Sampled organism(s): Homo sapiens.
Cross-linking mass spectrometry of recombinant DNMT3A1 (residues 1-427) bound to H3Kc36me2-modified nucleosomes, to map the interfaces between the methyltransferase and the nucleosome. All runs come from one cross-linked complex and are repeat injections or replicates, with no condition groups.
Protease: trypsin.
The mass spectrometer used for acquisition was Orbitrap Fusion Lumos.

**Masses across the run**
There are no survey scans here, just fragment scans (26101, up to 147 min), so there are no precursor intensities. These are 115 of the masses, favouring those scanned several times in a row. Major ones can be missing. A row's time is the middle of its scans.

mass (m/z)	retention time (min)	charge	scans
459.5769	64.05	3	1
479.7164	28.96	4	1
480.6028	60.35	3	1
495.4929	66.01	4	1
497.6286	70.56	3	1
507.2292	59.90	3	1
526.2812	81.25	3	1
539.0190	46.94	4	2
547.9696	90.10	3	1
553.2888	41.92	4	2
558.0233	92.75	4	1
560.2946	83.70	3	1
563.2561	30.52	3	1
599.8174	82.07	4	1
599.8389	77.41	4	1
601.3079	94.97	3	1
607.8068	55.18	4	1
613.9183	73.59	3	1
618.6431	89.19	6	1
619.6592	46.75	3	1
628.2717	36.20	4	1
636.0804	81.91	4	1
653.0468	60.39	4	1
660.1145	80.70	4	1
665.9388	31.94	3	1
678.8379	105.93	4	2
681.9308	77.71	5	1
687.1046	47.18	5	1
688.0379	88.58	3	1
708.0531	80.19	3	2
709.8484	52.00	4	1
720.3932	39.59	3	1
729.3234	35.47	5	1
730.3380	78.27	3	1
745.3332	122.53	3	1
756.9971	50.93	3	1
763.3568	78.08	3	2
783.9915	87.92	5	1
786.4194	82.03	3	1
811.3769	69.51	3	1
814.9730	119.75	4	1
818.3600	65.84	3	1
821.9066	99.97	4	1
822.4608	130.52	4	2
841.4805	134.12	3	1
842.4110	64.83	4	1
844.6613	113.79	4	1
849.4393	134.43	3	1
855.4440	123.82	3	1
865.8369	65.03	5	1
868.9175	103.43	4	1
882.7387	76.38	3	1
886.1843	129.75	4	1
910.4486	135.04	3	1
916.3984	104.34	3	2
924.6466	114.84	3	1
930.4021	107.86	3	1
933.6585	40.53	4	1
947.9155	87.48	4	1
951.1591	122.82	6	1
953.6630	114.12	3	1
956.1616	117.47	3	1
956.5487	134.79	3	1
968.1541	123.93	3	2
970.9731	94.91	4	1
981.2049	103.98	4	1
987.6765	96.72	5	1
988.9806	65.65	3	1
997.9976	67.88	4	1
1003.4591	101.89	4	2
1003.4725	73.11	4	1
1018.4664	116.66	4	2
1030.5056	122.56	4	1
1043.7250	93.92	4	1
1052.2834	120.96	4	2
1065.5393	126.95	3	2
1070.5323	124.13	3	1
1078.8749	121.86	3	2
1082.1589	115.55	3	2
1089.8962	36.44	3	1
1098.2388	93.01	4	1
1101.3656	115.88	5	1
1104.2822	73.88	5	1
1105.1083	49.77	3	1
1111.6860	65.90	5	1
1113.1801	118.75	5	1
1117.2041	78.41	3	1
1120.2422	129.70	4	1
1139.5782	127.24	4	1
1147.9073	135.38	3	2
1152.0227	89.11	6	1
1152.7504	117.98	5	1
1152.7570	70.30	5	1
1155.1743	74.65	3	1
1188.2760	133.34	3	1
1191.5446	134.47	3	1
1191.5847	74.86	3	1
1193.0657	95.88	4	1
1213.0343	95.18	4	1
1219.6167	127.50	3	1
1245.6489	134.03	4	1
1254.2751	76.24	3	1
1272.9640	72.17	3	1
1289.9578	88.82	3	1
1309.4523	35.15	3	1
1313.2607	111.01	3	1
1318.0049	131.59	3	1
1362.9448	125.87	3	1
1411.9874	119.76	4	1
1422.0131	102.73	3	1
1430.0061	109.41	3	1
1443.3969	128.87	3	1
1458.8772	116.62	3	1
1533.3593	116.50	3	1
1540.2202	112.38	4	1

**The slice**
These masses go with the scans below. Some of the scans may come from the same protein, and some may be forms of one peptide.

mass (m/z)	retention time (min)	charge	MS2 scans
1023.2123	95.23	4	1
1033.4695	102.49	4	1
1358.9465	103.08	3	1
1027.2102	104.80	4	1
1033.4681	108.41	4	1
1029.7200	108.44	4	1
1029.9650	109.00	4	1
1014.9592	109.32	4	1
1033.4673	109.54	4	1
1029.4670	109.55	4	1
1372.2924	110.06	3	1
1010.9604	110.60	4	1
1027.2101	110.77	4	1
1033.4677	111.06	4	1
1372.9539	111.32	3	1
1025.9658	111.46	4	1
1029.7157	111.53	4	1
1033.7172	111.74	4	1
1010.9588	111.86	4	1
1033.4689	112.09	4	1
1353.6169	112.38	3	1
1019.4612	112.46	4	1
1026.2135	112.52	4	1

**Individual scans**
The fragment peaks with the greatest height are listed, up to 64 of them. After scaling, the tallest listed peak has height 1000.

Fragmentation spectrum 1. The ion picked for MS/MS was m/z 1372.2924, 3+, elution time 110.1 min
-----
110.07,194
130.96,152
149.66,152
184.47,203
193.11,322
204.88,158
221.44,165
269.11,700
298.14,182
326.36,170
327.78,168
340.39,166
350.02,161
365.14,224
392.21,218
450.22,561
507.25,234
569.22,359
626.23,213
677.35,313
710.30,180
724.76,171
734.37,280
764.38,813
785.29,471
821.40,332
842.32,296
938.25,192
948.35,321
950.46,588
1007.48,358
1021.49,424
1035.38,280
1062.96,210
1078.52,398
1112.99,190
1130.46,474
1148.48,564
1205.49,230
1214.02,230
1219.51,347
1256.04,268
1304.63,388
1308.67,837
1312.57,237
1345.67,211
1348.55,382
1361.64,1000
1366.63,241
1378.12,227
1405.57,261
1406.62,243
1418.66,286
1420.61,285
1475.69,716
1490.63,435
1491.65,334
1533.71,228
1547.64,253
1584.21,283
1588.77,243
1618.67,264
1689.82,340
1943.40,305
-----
First choice: no reliable match

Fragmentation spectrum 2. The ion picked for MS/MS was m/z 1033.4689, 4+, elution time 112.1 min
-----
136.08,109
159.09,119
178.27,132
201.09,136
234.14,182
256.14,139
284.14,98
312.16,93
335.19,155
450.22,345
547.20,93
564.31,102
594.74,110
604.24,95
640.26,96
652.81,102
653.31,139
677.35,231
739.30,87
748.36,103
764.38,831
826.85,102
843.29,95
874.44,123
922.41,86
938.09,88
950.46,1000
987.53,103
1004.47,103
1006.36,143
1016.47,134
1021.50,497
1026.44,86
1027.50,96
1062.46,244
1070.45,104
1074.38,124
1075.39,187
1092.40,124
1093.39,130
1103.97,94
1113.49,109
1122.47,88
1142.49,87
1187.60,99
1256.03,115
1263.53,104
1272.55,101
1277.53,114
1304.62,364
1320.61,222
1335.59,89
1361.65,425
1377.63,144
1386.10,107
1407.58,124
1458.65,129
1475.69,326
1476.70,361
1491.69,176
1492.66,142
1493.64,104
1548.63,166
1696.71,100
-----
First choice: [Carbamidomethyl]-HMNADTDYSIAEAAFNKGETAM[Oxidation]TINGPWAWSNIDTSK
Confidence: unlikely, 20%
Competing matches: H[Carbamidomethyl]MNADTDYSIAEAAFNKGETAM[Oxidation]TINGPWAWSNIDTSK, unlikely, 5%; HMNADTD[Carbamidomethyl]YSIAEAAFNKGETAM[Oxidation]TINGPWAWSNIDTSK, unlikely, 5%
Protein: Maltose/maltodextrin-binding periplasmic protein (malE, P0AEX9, Escherichia coli), if the peptide is right
Ions assigned under the best match: y8 950.46, y7 764.38, y9 1021.50, y12 1361.65, y11 1304.62, y13 M+1 1476.70, y4 450.22, y13 1475.69, y6 677.35, b9-17 1075.39, y2 234.14, y3 335.19, parent^3 1377.63, int(PW-28) 256.14, y11^2 M+1 653.31, int(AE) 201.09, y13-17 1458.65, b9 1092.40, b9-18 1074.38, immonium W 159.09, b10-17^2 594.74, immonium Y 136.08, b23-17^2 1263.53, y9-17 1004.47, y11^2 652.81, int(PW) 284.14, b20-17^2 1103.97

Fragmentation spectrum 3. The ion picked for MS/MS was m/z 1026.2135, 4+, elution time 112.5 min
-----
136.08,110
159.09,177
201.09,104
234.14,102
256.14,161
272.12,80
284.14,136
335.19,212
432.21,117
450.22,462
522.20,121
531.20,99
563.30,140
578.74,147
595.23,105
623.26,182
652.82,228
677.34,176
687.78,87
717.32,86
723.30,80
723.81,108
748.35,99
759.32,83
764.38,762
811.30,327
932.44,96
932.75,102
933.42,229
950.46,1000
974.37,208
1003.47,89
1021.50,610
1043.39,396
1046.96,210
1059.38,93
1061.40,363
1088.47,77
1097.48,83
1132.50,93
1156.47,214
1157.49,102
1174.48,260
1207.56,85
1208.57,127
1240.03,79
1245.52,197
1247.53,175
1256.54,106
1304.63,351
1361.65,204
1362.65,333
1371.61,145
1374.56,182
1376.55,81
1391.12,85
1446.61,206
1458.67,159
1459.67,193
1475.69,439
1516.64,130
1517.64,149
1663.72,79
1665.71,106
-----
First choice: [Formyl]-HMNADTDYSIAEAAFNKGETAM[Oxidation]TINGPWAWSNIDTSK
Confidence: unlikely, 20%
Competing matches: HMNADTDYSIAEAAFNK[Formyl]GETAM[Oxidation]TINGPWAWSNIDTSK, unlikely, 15%
Protein: Maltose/maltodextrin-binding periplasmic protein (malE, P0AEX9, Escherichia coli), if the peptide is right
Ions assigned under the best match: y8 950.46, y7 764.38, y9 1021.50, y4 450.22, y13 1475.69, y11 1304.63, y12 M+1 1362.65, y11^2 652.82, y3 335.19, y12 1361.65, y13-17 M+1 1459.67, immonium W 159.09, y6 677.34, int(PW-28) 256.14, y13-17 1458.67, y5 563.30, int(PW) 284.14, y4-18 432.21, immonium Y 136.08, b34^3 1256.54, int(AE) 201.09, y2 234.14, b12 1376.55, int(AEA) 272.12

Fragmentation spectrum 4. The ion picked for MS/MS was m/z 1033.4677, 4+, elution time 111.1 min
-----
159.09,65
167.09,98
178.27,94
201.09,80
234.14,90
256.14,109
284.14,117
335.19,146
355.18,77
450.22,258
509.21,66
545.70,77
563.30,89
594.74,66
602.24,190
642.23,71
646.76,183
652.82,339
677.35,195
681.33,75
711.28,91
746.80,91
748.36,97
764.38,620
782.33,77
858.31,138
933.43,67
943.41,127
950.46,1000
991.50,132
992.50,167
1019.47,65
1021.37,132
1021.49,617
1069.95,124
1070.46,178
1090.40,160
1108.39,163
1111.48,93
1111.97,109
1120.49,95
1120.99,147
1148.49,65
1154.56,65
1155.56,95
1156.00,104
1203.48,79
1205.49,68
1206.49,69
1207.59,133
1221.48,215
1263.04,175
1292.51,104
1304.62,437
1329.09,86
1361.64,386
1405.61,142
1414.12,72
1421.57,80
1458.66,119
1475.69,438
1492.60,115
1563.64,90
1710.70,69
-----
First choice: H[Carbamidomethyl]M[Oxidation]NADTDYSIAEAAFNKGETAMTINGPWAWSNIDTSK
Confidence: possible, 40%
Competing matches: HM[Oxidation]NAD[Carbamidomethyl]TDYSIAEAAFNKGETAMTINGPWAWSNIDTSK, unlikely, 30%
Protein: Maltose/maltodextrin-binding periplasmic protein (malE, P0AEX9, Escherichia coli), if the peptide is right
Ions assigned under the best match: y8 950.46, y7 764.38, y9 1021.49, y13 1475.69, y11 1304.62, y12 1361.64, y11^2 652.82, y4 450.22, b10 1221.48, y6 677.35, b10-18^2 602.24, b11^2 646.76, b19^2 M+1 1070.46, b23-18^2 1263.04, b9 1108.39, b9-18 1090.40, b20^2 M+1 1120.99, y3 335.19, b26-17^2 1405.61, b7 858.31, b8 1021.37, b19^2 1069.95, y13-17 1458.66, int(PW) 284.14, b13 1492.60, b20-17^2 1111.97, int(PW-28) 256.14, b11 1292.51, b21^2 1156.00, a1 167.09, b20^2 1120.49, b20-18^2 1111.48, b12^2 711.28, b13^2 746.80, b14 1563.64, y2 234.14, y5 563.30, int(AE) 201.09, b12 1421.57, b10-18 1203.48, b14^2 782.33, b9-18^2 545.70, int(PWA) 355.18, y12^2 681.33, b26^2 1414.12, b5 642.23, b15 1710.70, y8-17 933.43, immonium W 159.09

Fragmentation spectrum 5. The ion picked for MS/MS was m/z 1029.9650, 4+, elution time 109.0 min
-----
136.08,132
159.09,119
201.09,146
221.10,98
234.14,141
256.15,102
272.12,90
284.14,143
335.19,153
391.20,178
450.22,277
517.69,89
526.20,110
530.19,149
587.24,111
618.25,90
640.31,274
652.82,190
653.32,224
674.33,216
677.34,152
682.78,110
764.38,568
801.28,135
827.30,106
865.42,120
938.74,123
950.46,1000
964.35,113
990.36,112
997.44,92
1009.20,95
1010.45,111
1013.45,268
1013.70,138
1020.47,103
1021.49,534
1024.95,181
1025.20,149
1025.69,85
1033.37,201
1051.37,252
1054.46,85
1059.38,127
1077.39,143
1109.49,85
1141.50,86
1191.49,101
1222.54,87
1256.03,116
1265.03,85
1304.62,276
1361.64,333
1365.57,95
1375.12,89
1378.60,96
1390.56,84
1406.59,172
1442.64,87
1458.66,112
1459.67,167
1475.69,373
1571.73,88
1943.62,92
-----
First choice: HM[Oxidation]NADTDYSIAEAAFNK[Carbamyl]GETAMTINGPWAWSNIDTSK
Confidence: unlikely, 35%
Protein: Maltose/maltodextrin-binding periplasmic protein (malE, P0AEX9, Escherichia coli), if the peptide is right
Ions assigned: y8 950.46, y7 764.38, y9 1021.49, y13 1475.69, y12 1361.64, y4 450.22, y11 1304.62, b9 1051.37, y11^2 M+1 653.32, b9-18 1033.37, y11^2 652.82, y13-17 M+1 1459.67, y3 335.19, y6 677.34, int(AE) 201.09, int(PW) 284.14, y2 234.14, b7 801.28, immonium Y 136.08, immonium W 159.09, b23-18^2 1256.03, b8 964.35, y13-17 1458.66, b12^2 682.78, b9^2 526.20, int(PW-28) 256.15, b2-64 221.10, b25^2 1378.60, int(AEA) 272.12, b11^2 618.25, y14-17 1571.73, b23^2 1265.03

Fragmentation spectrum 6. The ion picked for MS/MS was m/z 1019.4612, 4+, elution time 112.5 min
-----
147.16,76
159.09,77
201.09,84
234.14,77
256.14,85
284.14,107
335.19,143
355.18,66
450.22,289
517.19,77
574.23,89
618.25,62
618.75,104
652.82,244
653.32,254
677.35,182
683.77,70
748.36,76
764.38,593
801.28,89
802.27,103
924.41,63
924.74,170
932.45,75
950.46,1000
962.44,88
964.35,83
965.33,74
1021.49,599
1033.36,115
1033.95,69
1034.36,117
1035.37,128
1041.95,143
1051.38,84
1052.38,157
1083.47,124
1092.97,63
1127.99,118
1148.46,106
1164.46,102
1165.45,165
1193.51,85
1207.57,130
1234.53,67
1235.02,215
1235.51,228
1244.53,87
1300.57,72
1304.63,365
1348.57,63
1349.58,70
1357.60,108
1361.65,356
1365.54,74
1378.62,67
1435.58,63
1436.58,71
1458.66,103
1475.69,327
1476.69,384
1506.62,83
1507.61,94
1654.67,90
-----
First choice: HM[Oxidation]N[Deamidated]ADTDYSIAEAAFNKGETAMTINGPWAWSNIDTSK
Confidence: likely, 70%
Competing matches: HM[Oxidation]NADTDYSIAEAAFN[Deamidated]KGETAMTINGPWAWSNIDTSK, unlikely, 10%
Protein: Maltose/maltodextrin-binding periplasmic protein (malE, P0AEX9, Escherichia coli), if the peptide is right
Ions assigned under the best match: y8 950.46, y9 1021.49, y7 764.38, y13 M+1 1476.69, y11 1304.63, y12 1361.65, y13 1475.69, y4 450.22, y11^2 M+1 653.32, y11^2 652.82, b23-17^2 1235.51, b23-18^2 1235.02, y6 677.35, b26^3 M+1 924.74, b10 1165.45, b9 1052.38, b19^2 1041.95, y3 335.19, y10 1207.57, b9-18 M+1 1035.37, b20-18^2 1083.47, b21^2 1127.99, b9-18 1034.36, b25^2 1357.60, int(PW) 284.14, b11^2 618.75, y13-17 1458.66, b7 802.27, b14 1507.61, b15 1654.67, b10-18^2 574.23, int(PW-28) 256.14, b22^2 1193.51, int(AE) 201.09, y2 234.14, immonium W 159.09, y8-18 932.45, b12 1365.54, b8 965.33, b24^2 1300.57, b13 1436.58, int(PWA) 355.18, b26^3 924.41, b25-18^2 1348.57

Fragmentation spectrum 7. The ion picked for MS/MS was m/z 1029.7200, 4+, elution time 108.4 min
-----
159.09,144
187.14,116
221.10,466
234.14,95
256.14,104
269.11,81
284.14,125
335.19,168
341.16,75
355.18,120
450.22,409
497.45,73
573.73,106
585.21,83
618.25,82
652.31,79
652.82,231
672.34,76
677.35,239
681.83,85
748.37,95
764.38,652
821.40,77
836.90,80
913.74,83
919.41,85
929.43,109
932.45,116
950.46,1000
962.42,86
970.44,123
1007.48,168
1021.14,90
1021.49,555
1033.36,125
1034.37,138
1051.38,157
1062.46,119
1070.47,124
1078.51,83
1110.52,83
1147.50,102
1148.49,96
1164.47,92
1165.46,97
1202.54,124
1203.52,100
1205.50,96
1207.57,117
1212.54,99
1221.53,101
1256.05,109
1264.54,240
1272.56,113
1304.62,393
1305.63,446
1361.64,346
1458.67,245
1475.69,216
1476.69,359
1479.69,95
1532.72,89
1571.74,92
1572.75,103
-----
First choice: HM[Oxidation]NADTDYSIAEAAFNK[Acetyl]GETAMTINGPWAWSNIDTSK
Confidence: possible, 60%
Protein: Maltose/maltodextrin-binding periplasmic protein (malE, P0AEX9, Escherichia coli), if the peptide is right
Ions assigned: y8 950.46, y7 764.38, y9 1021.49, b2-64 221.10, y23^2 1305.63, y4 450.22, y11 1304.62, y27^2 1476.69, y12 1361.64, y13-17 1458.67, b23^2 1264.54, y6 677.35, y11^2 652.82, y13 1475.69, y3 335.19, b9 1051.38, y3-18^2 159.09, b9-17 1034.37, b9-18 1033.36, int(PW) 284.14, b27^3 970.44, int(PWA) 355.18, b19^2 1062.46, y10 1207.57, y8-18 932.45, b10-18^2 573.73, int(PW-28) 256.14, y14-17 M+1 1572.75, b10 M+1 1165.46, b21^2 1148.49, b22-17^2 1205.50, y2 234.14, y14-17 1571.74, b10 1164.47, b5 585.21, b11^2 618.25, y15-17^2 836.90, int(GPW) 341.16

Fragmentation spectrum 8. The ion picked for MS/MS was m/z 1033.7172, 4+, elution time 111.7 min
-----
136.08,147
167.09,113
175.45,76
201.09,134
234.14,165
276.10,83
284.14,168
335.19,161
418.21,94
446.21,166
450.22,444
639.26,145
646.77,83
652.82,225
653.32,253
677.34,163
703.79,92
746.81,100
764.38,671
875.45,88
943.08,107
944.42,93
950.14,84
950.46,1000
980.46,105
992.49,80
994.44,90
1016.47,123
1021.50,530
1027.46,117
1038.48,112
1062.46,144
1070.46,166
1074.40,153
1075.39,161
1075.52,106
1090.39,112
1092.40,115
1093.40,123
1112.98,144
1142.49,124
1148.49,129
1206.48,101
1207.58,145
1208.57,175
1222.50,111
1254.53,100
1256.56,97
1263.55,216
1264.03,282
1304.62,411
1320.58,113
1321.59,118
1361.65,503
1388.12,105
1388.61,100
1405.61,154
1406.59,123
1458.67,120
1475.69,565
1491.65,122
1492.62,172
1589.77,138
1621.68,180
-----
First choice: unidentified

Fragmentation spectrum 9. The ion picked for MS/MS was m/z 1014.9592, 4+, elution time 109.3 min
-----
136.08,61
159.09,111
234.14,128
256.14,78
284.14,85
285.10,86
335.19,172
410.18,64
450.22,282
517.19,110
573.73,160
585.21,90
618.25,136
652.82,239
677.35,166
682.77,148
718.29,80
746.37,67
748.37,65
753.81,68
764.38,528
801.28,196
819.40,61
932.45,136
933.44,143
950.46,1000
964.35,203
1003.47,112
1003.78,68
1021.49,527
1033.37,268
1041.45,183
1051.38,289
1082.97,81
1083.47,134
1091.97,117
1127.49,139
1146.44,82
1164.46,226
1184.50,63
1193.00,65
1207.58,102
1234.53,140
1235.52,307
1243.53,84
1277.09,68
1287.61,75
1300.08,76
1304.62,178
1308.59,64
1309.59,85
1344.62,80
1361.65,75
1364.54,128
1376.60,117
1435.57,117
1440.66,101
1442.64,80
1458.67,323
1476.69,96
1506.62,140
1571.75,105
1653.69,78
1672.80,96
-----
First choice: HM[Oxidation]NADTDYSIAEAAFNKGETAMTIN[Ammonia-loss]GPWAWSNIDTSK
Confidence: probable, 85%
Protein: Maltose/maltodextrin-binding periplasmic protein (malE, P0AEX9, Escherichia coli)
Ions assigned: y8 950.46, y7 764.38, y9 1021.49, y13 1458.67, b9 1051.38, y4 450.22, b9-18 1033.37, y11^2 652.82, b10 1164.46, b8 964.35, b7 801.28, b19^2 1041.45, y11 1304.62, y3 335.19, y6 677.35, b10-18^2 573.73, b12^2 682.77, b23-18^2 1234.53, b14 1506.62, b21^2 1127.49, y8-18 932.45, b11^2 618.25, b20-17^2 1083.47, b12 1364.54, y2 234.14, b20^2 1091.97, b13 1435.57, y3-18^2 159.09, b9-18^2 517.19, y14 1571.75, y10 1207.58, y13-18 1440.66, y15 1672.80, b5 585.21, b2 285.10, int(PW) 284.14, b23^2 1243.53, b20-18^2 1082.97, y12-17 1344.62, b13^2 718.29, int(PW-28) 256.14, b15 1653.69, b24^2 1300.08, y12 1361.65, y11-17 1287.61, b14^2 753.81, y7-18 746.37, b22^2 1193.00, b22-17^2 1184.50, immonium Y 136.08

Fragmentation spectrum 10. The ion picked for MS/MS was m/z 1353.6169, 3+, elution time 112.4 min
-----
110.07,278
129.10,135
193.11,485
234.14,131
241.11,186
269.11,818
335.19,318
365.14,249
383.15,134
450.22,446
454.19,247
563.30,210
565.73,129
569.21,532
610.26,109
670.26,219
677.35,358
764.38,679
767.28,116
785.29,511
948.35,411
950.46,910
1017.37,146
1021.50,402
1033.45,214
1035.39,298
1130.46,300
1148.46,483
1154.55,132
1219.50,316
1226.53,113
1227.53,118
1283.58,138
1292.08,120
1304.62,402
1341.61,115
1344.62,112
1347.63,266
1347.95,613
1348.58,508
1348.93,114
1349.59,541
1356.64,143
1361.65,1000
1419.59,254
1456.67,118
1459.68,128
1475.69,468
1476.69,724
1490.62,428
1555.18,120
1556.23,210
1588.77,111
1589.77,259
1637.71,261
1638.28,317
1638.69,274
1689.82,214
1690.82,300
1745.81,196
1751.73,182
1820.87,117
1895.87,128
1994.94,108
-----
Relative to scan 9, the neutral mass is about 2.02 Da heavier. Recurring here: that scan's y3, y4, y6, y7, y8, y9, y11 and y12.
First choice: HMNADTDYSIAEAAFNKGETAMTIN[Deamidated]GPWAWSNIDTSK
Confidence: likely, 80%
Competing matches: HMNADTDYSIAEAAFNKGETAMTINGPWAWSNIDTSK as its M+1 isotope, unlikely, 5%
Protein: Maltose/maltodextrin-binding periplasmic protein (malE, P0AEX9, Escherichia coli)
Ions assigned under the best match: y12 1361.65, y8 950.46, b2 269.11, y13 1476.69, y7 764.38, parent-17^3 1347.95, b25^2 1349.59, b5 569.21, b7 785.29, b10 1148.46, y4 450.22, b14 1490.62, b8 948.35, y9 1021.50, y11 1304.62, y6 677.35, y3 335.19, b11 1219.50, y15 1690.82, b10-18 1130.46, b9 1035.39, immonium H 110.07, y14 1589.77, b13 1419.59, b3-18 365.14, b4 454.19, b6 670.26, b19^2 1033.45, y5 563.30, y29^2 1556.23, y32^2 1745.81, a2 241.11, b16 1751.73, b9-18 1017.37, b24-17^2 1283.58, y1-18 129.10, b3 383.15, y21^2 1154.55, y2 234.14, b10-18^2 565.73, y35^2 1895.87, b24^2 1292.08, b29^2 1555.18, b7-18 767.28, b23-18^2 1226.53, y12-17 1344.62, b11^2 610.26

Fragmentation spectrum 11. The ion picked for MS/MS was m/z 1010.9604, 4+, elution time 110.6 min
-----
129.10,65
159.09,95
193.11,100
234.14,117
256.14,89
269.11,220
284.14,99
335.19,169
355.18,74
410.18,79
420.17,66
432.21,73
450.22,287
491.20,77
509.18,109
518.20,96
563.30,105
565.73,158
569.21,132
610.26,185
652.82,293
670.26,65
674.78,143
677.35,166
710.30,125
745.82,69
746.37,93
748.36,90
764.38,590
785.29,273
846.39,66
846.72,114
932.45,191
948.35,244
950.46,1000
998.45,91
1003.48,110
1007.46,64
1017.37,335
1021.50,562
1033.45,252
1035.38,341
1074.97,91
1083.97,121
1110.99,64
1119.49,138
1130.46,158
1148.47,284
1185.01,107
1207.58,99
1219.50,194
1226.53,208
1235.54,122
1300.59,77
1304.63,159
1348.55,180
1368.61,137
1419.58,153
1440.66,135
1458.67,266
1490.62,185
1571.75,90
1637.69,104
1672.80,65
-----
Against scan 9, this peptide measures about 16.00 Da lighter. The peaks in common include scan 9's y8, y9, y10, y11, y11^2, y13, y14 and y15. Moved by the same mass: scan 9's b2 to 269.11, b5 to 569.21, b7 to 785.29, b8 to 948.35, b9 to 1035.38.
First choice: HMNADTDYSIAEAAFNKGETAMTIN[Ammonia-loss]GPWAWSNIDTSK
Confidence: likely, 75%
Protein: Maltose/maltodextrin-binding periplasmic protein (malE, P0AEX9, Escherichia coli), if the peptide is right
Ions assigned: y8 950.46, y7 764.38, y9 1021.50, b9 1035.38, b9-18 1017.37, y11^2 652.82, y4 450.22, b10 1148.47, b7 785.29, y13 1458.67, b19^2 1033.45, b8 948.35, b2 269.11, b23-18^2 1226.53, b11 1219.50, y8-18 932.45, b14 1490.62, b11^2 610.26, b12 1348.55, y3 335.19, y6 677.35, y11 1304.63, b10-18^2 565.73, b10-18 1130.46, b13 1419.58, b12^2 674.78, b21^2 1119.49, y13-18 1440.66, b5 569.21, b13^2 710.30, b23^2 1235.54, b20^2 1083.97, y2 234.14, y9-18 1003.48, b22^2 1185.01, y5 563.30, b15 1637.69, y10 1207.58, int(PW) 284.14, b9^2 518.20, y7-18 746.37, b20-18^2 1074.97, y14 1571.75, int(PW-28) 256.14, int(PWA) 355.18, y4-18 432.21, b14^2 745.82, b6 670.26, y15 1672.80, y1-18 129.10, b21-17^2 1110.99

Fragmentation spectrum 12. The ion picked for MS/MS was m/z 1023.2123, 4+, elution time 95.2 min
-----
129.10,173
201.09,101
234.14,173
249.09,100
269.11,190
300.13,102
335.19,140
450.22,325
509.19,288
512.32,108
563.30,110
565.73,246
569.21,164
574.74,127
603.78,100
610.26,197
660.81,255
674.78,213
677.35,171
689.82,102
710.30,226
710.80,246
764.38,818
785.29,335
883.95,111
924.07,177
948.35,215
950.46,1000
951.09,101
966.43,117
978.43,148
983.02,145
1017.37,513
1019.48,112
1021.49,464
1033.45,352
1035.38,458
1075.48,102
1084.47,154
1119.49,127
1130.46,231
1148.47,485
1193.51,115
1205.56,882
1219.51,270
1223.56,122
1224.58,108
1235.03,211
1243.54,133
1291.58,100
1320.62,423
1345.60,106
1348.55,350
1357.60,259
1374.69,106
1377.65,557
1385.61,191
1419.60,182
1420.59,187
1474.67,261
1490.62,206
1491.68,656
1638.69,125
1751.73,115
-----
Compared with scan 9, this peptide measures about 33.01 Da heavier. The peaks in common include scan 9's b23^2, y2, y3, y4, y6, y7, y8 and y9. Moved by the same mass: scan 9's y13 to 1491.68.
First choice: HMNADTDYSIAEAAFNKGETAM[Oxidation]TINGPW[Oxidation]AWSNIDTSK
Confidence: probable, 85%
Competing matches: HMNADTDYSIAEAAFNKGETAM[Oxidation]TINGP[Oxidation]WAWSNIDTSK, unlikely, 5%
Protein: Maltose/maltodextrin-binding periplasmic protein (malE, P0AEX9, Escherichia coli)
Ions assigned under the best match: y8 950.46, y10-18 1205.56, y7 764.38, y13 1491.68, y12 1377.65, b9-18 1017.37, b10 1148.47, y9 1021.49, b9 1035.38, y11 1320.62, b19^2 1033.45, b12 1348.55, b7 785.29, y4 450.22, b9-18^2 509.19, b11 1219.51, y13-17 1474.67, y11^2 660.81, b10-18^2 565.73, b13^2 M+1 710.80, b10-18 1130.46, b13^2 710.30, b8 948.35, b12^2 674.78, b23-17^2 1235.03, b14 1490.62, b11^2 610.26, b26^2 1385.61, b2 269.11, b13 1419.60, b26^3 924.07, y1-18 129.10, y2 234.14, y6 677.35, b5 569.21, y3 335.19, b23^2 1243.54, b10^2 574.74, b21^2 1119.49, y10 1223.56, b16 1751.73, y5 563.30, int(PW[Oxidation]) 300.13, int(AE) 201.09, int(M[Oxidation]T) 249.09, b24-17^2 1291.58

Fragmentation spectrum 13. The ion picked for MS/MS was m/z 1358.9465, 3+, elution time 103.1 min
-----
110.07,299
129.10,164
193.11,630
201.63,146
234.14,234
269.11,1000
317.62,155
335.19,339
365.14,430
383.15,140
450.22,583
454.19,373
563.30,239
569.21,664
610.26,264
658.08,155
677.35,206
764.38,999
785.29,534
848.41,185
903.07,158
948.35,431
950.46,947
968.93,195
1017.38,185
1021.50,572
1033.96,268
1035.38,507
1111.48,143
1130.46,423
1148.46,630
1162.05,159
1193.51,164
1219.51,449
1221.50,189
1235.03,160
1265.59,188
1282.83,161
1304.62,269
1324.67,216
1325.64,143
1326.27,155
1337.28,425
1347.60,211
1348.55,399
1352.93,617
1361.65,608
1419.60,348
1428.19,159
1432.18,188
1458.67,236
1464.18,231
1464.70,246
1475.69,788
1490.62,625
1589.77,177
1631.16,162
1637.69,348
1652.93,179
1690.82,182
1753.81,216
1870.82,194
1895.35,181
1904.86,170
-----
Compared with scan 12, the neutral mass is about 15.00 Da lighter. Shared peaks include scan 12's y2, y3, y4, y5, y6, y7, y8 and y9.
First choice: HMNADTDYSIAEAAFN[Deamidated]KGETAM[Oxidation]TINGPWAWSNIDTSK
Confidence: likely, 70%
Competing matches: HMNADTDYSIAEAAFNKGETAM[Oxidation]TIN[Deamidated]GPWAWSNIDTSK, unlikely, 15%
Protein: Maltose/maltodextrin-binding periplasmic protein (malE, P0AEX9, Escherichia coli)
Ions assigned under the best match: b2 269.11, y7 764.38, y8 950.46, y13 1475.69, b5 569.21, b10 1148.46, b14 1490.62, parent-18^3 1352.93, y12 1361.65, y4 450.22, y9 1021.50, b7 785.29, b9 1035.38, b11 1219.51, b8 948.35, b3-18 365.14, b10-18 1130.46, b12 1348.55, b4 454.19, b15 1637.69, b13 1419.60, y3 335.19, immonium H 110.07, y11 1304.62, b11^2 610.26, y5 563.30, y13-17 1458.67, y2 234.14, y27^2 1464.18, y32^2 1753.81, y6 677.35, b34^2 1870.82, y27-64^2 1432.18, b9-18 1017.38, y35-17^2 1895.35, b22^2 1193.51, y1-18 129.10, b23-18^2 1235.03, y21^2 1162.05, b21-17^2 1111.48, b3 383.15

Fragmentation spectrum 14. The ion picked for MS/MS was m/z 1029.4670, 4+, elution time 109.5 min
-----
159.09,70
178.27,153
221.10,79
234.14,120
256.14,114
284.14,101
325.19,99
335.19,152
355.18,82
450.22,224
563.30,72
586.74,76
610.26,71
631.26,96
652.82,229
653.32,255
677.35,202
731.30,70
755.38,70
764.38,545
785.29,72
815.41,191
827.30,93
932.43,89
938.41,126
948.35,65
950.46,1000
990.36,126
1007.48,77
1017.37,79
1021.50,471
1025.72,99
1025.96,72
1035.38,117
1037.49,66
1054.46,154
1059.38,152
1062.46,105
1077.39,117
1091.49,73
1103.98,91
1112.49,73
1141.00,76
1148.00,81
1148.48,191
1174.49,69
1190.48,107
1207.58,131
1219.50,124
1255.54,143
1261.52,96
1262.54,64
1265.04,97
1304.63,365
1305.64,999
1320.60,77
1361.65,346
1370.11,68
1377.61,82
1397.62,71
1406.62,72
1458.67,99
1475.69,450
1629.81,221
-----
First choice: HMNADTDYSIAEAAFNK[Carbamidomethyl]GETAMTINGPWAWSNIDTSK
Confidence: possible, 40%
Competing matches: HMNADTDYSIAE[Carbamidomethyl]AAFNKGETAMTINGPWAWSNIDTSK, unlikely, 20%; HMNADTDYSIAEAAFNKGE[Carbamidomethyl]TAMTINGPWAWSNIDTSK, unlikely, 15%
Protein: Maltose/maltodextrin-binding periplasmic protein (malE, P0AEX9, Escherichia coli), if the peptide is right
Ions assigned under the best match: y8 950.46, y7 764.38, y9 1021.50, y13 1475.69, y11 1304.63, y12 1361.65, y11^2 M+1 653.32, y11^2 652.82, y4 450.22, y6 677.35, y3 335.19, b23-17^2 1255.54, y10 1207.58, b11 1219.50, y2 234.14, b9 1035.38, int(PW-28) 256.14, int(PW) 284.14, y13-17 1458.67, b20-17^2 1103.98, b25^2 1377.61, int(PWA) 355.18, b21^2 1148.00, b9-18 1017.37, b20^2 1112.49, y5 563.30, b7 785.29, b11^2 610.26, b8 948.35

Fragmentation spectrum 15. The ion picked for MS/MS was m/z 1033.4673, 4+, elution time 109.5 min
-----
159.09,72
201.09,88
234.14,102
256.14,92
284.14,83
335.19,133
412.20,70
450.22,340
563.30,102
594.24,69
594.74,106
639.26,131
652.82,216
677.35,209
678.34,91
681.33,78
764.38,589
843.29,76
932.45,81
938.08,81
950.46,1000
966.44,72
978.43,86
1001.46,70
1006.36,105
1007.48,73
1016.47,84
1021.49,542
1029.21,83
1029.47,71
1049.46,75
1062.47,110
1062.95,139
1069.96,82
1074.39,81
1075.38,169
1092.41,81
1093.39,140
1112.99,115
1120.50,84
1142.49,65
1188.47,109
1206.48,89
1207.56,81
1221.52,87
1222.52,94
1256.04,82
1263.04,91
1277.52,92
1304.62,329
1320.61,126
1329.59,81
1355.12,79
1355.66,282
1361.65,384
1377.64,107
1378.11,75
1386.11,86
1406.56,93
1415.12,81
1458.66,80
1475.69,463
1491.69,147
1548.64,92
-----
First choice: not identified

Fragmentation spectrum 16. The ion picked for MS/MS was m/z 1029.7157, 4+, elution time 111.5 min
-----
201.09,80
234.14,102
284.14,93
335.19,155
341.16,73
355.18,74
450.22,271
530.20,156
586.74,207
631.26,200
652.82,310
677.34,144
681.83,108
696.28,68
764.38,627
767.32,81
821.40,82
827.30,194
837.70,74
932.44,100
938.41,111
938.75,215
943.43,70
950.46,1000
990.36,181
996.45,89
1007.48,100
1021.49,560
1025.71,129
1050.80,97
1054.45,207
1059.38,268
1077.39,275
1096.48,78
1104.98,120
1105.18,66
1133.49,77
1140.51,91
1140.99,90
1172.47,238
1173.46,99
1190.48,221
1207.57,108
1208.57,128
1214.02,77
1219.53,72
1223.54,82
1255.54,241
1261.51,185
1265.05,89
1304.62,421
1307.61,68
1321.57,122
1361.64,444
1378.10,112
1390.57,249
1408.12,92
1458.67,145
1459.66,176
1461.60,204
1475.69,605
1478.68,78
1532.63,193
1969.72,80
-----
First choice: not identified

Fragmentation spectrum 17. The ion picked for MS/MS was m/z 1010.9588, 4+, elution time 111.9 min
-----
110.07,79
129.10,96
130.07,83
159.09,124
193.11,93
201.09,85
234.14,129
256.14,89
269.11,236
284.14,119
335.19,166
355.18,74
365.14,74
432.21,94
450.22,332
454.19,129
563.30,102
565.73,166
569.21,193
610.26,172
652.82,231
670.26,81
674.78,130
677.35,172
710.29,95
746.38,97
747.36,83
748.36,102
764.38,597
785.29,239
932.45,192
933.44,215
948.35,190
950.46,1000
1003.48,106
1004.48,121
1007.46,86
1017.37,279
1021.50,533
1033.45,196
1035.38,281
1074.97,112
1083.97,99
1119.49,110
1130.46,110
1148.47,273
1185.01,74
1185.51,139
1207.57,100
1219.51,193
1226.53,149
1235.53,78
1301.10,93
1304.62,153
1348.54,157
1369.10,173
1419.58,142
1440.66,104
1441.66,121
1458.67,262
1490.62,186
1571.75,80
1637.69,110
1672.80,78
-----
Compared with scan 9, this peptide measures about 16.00 Da lighter. The peaks in common include scan 9's y8, y9, y10, y11, y11^2, y13, y14 and y15. Shifted by that mass: that scan's b2 to 269.11, b5 to 569.21, b7 to 785.29, b8 to 948.35, b9 to 1035.38.
First choice: HMNADTDYSIAEAAFNKGETAMTIN[Ammonia-loss]GPWAWSNIDTSK
Confidence: likely, 75%
Protein: Maltose/maltodextrin-binding periplasmic protein (malE, P0AEX9, Escherichia coli), if the peptide is right
Ions assigned: y8 950.46, y7 764.38, y9 1021.50, y4 450.22, b9 1035.38, b9-18 1017.37, b10 1148.47, y13 1458.67, b7 785.29, b2 269.11, y11^2 652.82, b19^2 1033.45, b11 1219.51, b5 569.21, y8-18 932.45, b8 948.35, b14 1490.62, b26^2 1369.10, b11^2 610.26, y6 677.35, b10-18^2 565.73, y3 335.19, b12 1348.54, y11 1304.62, b23-18^2 1226.53, b13 1419.58, b22^2 M+1 1185.51, b12^2 674.78, b4 454.19, y2 234.14, y9-17 1004.48, y13-18 M+1 1441.66, int(PW) 284.14, b20-18^2 1074.97, b15 1637.69, b10-18 1130.46, b21^2 1119.49, y9-18 1003.48, y13-18 1440.66, y5 563.30, y10 1207.57, b20^2 1083.97, y1-18 129.10, b13^2 710.29, y4-18 432.21, int(PW-28) 256.14, int(AE) 201.09, b6 670.26, y14 1571.75, immonium H 110.07, b23^2 1235.53, y15 1672.80, int(PWA) 355.18, b22^2 1185.01, b3-18 365.14

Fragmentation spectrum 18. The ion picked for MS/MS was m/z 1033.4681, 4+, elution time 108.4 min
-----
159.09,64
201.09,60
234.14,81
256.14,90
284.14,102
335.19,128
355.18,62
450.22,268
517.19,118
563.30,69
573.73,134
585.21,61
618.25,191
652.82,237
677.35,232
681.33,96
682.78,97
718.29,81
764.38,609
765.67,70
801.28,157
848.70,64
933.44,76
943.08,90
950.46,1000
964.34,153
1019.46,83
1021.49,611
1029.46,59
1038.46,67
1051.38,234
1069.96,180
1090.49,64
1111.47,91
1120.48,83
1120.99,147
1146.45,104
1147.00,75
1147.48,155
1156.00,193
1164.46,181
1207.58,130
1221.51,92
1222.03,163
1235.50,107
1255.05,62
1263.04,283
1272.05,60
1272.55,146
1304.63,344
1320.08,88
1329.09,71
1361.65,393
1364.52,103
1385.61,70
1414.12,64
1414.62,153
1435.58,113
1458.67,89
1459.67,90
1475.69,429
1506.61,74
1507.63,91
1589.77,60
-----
Relative to scan 12, this peptide measures about 41.02 Da heavier. Shared peaks include scan 12's y2, y3, y4, y5, y6, y7, y8 and y9. Shifted by that mass, divided by the ion's charge: that scan's y11 to 1361.65 (y12 here), y11^2 to 681.33 (y12^2 here).
First choice: HM[Oxidation]NADTDYSIAEAAFNK[Carbamidomethyl]GETAMTINGPWAWSNIDTSK
Confidence: possible, 50%
Competing matches: HM[Oxidation]NADTDYSIAEAAFNKGE[Carbamidomethyl]TAMTINGPWAWSNIDTSK, unlikely, 20%
Protein: Maltose/maltodextrin-binding periplasmic protein (malE, P0AEX9, Escherichia coli), if the peptide is right
Ions assigned under the best match: y8 950.46, y9 1021.49, y7 764.38, y13 1475.69, y12 1361.65, y11 1304.63, b23-18^2 1263.04, y4 450.22, y11^2 652.82, b9 1051.38, y6 677.35, b21^2 1156.00, b11^2 618.25, b10 1164.46, b19^2 1069.96, b22^2 M+1 1222.03, b7 801.28, b21-17^2 1147.48, b8 964.34, b26^2 M+1 1414.62, b20^2 M+1 1120.99, b23^2 M+1 1272.55, b10-18^2 573.73, y10 1207.58, y3 335.19, b9-18^2 517.19, b13 1435.58, b11 1235.50, b10-18 1146.45, int(PW) 284.14, b12^2 682.78, y12^2 681.33, b22^2 1221.51, b20-18^2 1111.47, b14 M+1 1507.63, int(PW-28) 256.14, y13-17 M+1 1459.67, b26^3 943.08, y13-17 1458.67, b24-17^2 1320.08, b20^2 1120.48, b13^2 718.29, y2 234.14, b21-18^2 1147.00, b14 1506.61, b25^2 1385.61, y5 563.30, immonium W 159.09, b26^2 1414.12, int(PWA) 355.18, b5 585.21, b23^2 1272.05, int(AE) 201.09

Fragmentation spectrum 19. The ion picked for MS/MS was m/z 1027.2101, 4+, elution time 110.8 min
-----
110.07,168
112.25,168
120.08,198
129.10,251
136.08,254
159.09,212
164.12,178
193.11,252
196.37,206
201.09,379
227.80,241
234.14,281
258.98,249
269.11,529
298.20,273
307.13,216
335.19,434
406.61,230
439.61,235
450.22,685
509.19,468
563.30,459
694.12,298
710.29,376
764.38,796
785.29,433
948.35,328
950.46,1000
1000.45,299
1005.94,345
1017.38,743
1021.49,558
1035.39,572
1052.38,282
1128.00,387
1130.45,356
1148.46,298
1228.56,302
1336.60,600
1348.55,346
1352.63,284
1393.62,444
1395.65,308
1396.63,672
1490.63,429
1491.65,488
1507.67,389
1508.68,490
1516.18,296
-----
Relative to scan 12, the neutral mass is about 15.99 Da heavier. Recurring here: scan 12's b14, y2, y3, y4, y5, y7, y8 and y9. Moved by the same mass: scan 12's y11 to 1336.60, y12 to 1393.62, y13 to 1507.67.
First choice: HMNADTDYSIAEAAFNKGETAM[Oxidation]TINGPW[Dioxidation]AWSNIDTSK
Confidence: probable, 85%
Protein: Maltose/maltodextrin-binding periplasmic protein (malE, P0AEX9, Escherichia coli)
Ions assigned: y8 950.46, y7 764.38, b9-18 1017.38, y4 450.22, y11 1336.60, b9 1035.39, y9 1021.49, b2 269.11, y13 M+1 1508.68, b14 M+1 1491.65, b9-18^2 509.19, y5 563.30, y12 1393.62, y3 335.19, b7 785.29, b14 1490.63, y13 1507.67, int(AE) 201.09, b13^2 710.29, b10-18 1130.45, b12 1348.55, b8 948.35, b10 1148.46, y2 234.14, immonium Y 136.08, y1-18 129.10, y3-18^2 159.09, immonium F 120.08, immonium H 110.07

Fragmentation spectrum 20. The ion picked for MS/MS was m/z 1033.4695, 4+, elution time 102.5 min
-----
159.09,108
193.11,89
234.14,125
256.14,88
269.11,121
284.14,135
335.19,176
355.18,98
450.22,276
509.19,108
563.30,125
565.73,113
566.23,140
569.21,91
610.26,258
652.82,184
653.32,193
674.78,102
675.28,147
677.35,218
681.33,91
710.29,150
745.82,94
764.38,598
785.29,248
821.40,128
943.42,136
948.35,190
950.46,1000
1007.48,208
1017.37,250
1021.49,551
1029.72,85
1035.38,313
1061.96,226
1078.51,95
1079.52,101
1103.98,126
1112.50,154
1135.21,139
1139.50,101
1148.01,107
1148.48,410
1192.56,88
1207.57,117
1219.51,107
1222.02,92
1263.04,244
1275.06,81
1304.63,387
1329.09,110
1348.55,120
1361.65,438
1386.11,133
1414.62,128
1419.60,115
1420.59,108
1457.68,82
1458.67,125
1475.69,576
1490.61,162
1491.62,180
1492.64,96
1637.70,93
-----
Against scan 12, this peptide measures about 41.03 Da heavier. Shared peaks include that scan's y2, y3, y4, y5, y6, y7, y8 and y9. Moved by the same mass, divided by the ion's charge: that scan's y11 to 1361.65 (y12 here), y11^2 to 681.33 (y12^2 here).
First choice: HMNADTDYSIAEAAFNK[Carbamidomethyl]GETAM[Oxidation]TINGPWAWSNIDTSK
Confidence: possible, 55%
Competing matches: HMNADTDYSIAEAAFNKGE[Carbamidomethyl]TAM[Oxidation]TINGPWAWSNIDTSK, unlikely, 20%
Protein: Maltose/maltodextrin-binding periplasmic protein (malE, P0AEX9, Escherichia coli), if the peptide is right
Ions assigned under the best match: y8 950.46, y7 764.38, y13 1475.69, y9 1021.49, y12 1361.65, b10 1148.48, y11 1304.63, b9 1035.38, y4 450.22, b11^2 610.26, b9-18 1017.37, b7 785.29, b23-18^2 1263.04, b19^2 1061.96, y6 677.35, y11^2 M+1 653.32, b8 948.35, y11^2 652.82, b14 M+1 1491.62, y3 335.19, b14 1490.61, b13^2 710.29, b12^2 M+1 675.28, b10-18^2 M+1 566.23, int(PW) 284.14, b20-17^2 1103.98, y5 563.30, y2 234.14, y13-17 1458.67, b2 269.11, b12 1348.55, y10 1207.57, b10-18^2 565.73, b9-18^2 509.19, b21^2 1148.01, b11 1219.51, b12^2 674.78, b21-17^2 1139.50, int(PWA) 355.18, b14^2 745.82, b15 1637.70, b5 569.21, y12^2 681.33, int(PW-28) 256.14, y13-18 1457.68

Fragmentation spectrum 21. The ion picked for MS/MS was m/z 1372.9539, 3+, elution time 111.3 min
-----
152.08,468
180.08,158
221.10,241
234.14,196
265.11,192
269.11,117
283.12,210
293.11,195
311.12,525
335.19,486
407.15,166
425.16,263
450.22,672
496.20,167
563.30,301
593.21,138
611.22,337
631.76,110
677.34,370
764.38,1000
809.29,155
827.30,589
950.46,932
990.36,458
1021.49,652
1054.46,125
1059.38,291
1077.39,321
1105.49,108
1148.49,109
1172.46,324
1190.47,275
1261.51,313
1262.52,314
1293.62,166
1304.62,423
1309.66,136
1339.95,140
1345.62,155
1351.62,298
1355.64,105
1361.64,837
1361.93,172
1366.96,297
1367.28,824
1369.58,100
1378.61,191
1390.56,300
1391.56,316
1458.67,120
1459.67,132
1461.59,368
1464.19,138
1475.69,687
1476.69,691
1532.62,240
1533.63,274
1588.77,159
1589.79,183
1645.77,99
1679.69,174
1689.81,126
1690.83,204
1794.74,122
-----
First choice: unidentified

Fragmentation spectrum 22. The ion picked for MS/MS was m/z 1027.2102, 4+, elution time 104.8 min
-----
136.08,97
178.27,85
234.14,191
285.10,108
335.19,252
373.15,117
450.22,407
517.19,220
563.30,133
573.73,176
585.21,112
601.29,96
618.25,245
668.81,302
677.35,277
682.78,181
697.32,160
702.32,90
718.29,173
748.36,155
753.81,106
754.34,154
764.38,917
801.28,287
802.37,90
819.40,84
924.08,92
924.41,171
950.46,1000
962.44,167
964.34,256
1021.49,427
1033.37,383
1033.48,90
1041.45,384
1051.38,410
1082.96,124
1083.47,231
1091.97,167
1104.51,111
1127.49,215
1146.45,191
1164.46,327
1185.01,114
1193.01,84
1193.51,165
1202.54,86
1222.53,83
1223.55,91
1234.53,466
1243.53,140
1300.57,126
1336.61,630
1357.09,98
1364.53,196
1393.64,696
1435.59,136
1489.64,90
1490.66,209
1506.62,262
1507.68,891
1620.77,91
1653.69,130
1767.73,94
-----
Same precursor as scan 19, but 6 min earlier. A modification may sit on another residue here, which would move the fragments between the two sites. Recurring here: scan 19's y4, y5, y7, y8, y9, y11, y12 and y13.
First choice: HM[Oxidation]NADTDYSIAEAAFNKGETAMTINGPW[Dioxidation]AWSNIDTSK
Confidence: probable, 85%
Protein: Maltose/maltodextrin-binding periplasmic protein (malE, P0AEX9, Escherichia coli)
Ions assigned: y8 950.46, y7 764.38, y13 1507.68, y12 1393.64, y11 1336.61, b23-18^2 1234.53, y9 1021.49, b9 1051.38, y4 450.22, b19^2 1041.45, b9-18 1033.37, b10 1164.46, y11^2 668.81, b7 801.28, y6 677.35, b14 1506.62, b8 964.34, y3 335.19, b11^2 618.25, b20-17^2 1083.47, b9-18^2 517.19, b21^2 1127.49, y13-17 1490.66, b12 1364.53, y2 234.14, b10-18 1146.45, b12^2 682.78, b10-18^2 573.73, b13^2 718.29, b26^3 M+1 924.41, y17^2 962.44, b20^2 1091.97, b22^2 M+1 1193.51, y12^2 697.32, y13^2 754.34, b23^2 1243.53, b13 1435.59, y5 563.30, b15 1653.69, b20-18^2 1082.96, int(GPW[Dioxidation]) 373.15, b5 585.21, b2 285.10, b14^2 753.81, b25^2 1357.09, immonium Y 136.08, b16 1767.73, b26^3 924.08, y10-17 M+1 1223.55, y14 1620.77, y14-17^2 802.37, b22^2 1193.01, y10-17 1222.53

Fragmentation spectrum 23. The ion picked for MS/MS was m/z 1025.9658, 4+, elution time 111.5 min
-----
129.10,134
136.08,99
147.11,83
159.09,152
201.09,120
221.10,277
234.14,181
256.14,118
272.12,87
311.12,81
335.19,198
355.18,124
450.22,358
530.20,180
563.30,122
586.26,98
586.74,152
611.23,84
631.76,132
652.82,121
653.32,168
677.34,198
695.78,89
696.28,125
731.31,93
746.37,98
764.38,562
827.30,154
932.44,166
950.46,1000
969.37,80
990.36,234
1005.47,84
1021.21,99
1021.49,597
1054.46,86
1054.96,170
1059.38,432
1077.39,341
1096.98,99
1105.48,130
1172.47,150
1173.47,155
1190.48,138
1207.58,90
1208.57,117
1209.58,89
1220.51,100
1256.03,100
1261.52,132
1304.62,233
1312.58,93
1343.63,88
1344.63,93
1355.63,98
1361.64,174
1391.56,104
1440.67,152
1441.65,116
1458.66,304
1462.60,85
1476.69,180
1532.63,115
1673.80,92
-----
First choice: unidentified

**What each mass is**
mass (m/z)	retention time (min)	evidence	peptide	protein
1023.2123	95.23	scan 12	HMNADTDYSIAEAAFNKGETAM[Oxidation]TINGPW[Oxidation]AWSNIDTSK (site uncertain)	malE
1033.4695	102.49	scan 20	HMNADTDYSIAEAAFNK[Carbamidomethyl]GETAM[Oxidation]TINGPWAWSNIDTSK (uncertain)	malE, if the peptide is right
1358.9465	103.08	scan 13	HMNADTDYSIAEAAFN[Deamidated]KGETAM[Oxidation]TINGPWAWSNIDTSK (site uncertain)	malE
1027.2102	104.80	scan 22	HM[Oxidation]NADTDYSIAEAAFNKGETAMTINGPW[Dioxidation]AWSNIDTSK	malE
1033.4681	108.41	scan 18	HM[Oxidation]NADTDYSIAEAAFNK[Carbamidomethyl]GETAMTINGPWAWSNIDTSK (uncertain)	malE, if the peptide is right
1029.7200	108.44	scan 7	HM[Oxidation]NADTDYSIAEAAFNK[Acetyl]GETAMTINGPWAWSNIDTSK (uncertain)	malE, if the peptide is right
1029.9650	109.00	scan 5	HM[Oxidation]NADTDYSIAEAAFNK[Carbamyl]GETAMTINGPWAWSNIDTSK (only a guess)	malE, if the peptide is right
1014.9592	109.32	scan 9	HM[Oxidation]NADTDYSIAEAAFNKGETAMTIN[Ammonia-loss]GPWAWSNIDTSK	malE
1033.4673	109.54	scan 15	unknown	-
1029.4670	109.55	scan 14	HMNADTDYSIAEAAFNK[Carbamidomethyl]GETAMTINGPWAWSNIDTSK (only a guess)	malE, if the peptide is right
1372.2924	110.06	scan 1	unknown	-
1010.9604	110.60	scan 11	HMNADTDYSIAEAAFNKGETAMTIN[Ammonia-loss]GPWAWSNIDTSK (uncertain)	malE, if the peptide is right
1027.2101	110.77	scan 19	HMNADTDYSIAEAAFNKGETAM[Oxidation]TINGPW[Dioxidation]AWSNIDTSK	malE
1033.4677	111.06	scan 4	H[Carbamidomethyl]M[Oxidation]NADTDYSIAEAAFNKGETAMTINGPWAWSNIDTSK (only a guess)	malE, if the peptide is right
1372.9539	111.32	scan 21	unknown	-
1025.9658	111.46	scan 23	unknown	-
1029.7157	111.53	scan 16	unknown	-
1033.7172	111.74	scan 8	unknown	-
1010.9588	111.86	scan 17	HMNADTDYSIAEAAFNKGETAMTIN[Ammonia-loss]GPWAWSNIDTSK (uncertain)	malE, if the peptide is right
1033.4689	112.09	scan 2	[Carbamidomethyl]-HMNADTDYSIAEAAFNKGETAM[Oxidation]TINGPWAWSNIDTSK (only a guess)	malE, if the peptide is right
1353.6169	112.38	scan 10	HMNADTDYSIAEAAFNKGETAMTIN[Deamidated]GPWAWSNIDTSK (uncertain)	malE
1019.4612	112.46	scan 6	HM[Oxidation]N[Deamidated]ADTDYSIAEAAFNKGETAMTINGPWAWSNIDTSK (uncertain)	malE, if the peptide is right
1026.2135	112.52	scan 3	[Formyl]-HMNADTDYSIAEAAFNKGETAM[Oxidation]TINGPWAWSNIDTSK (only a guess)	malE, if the peptide is right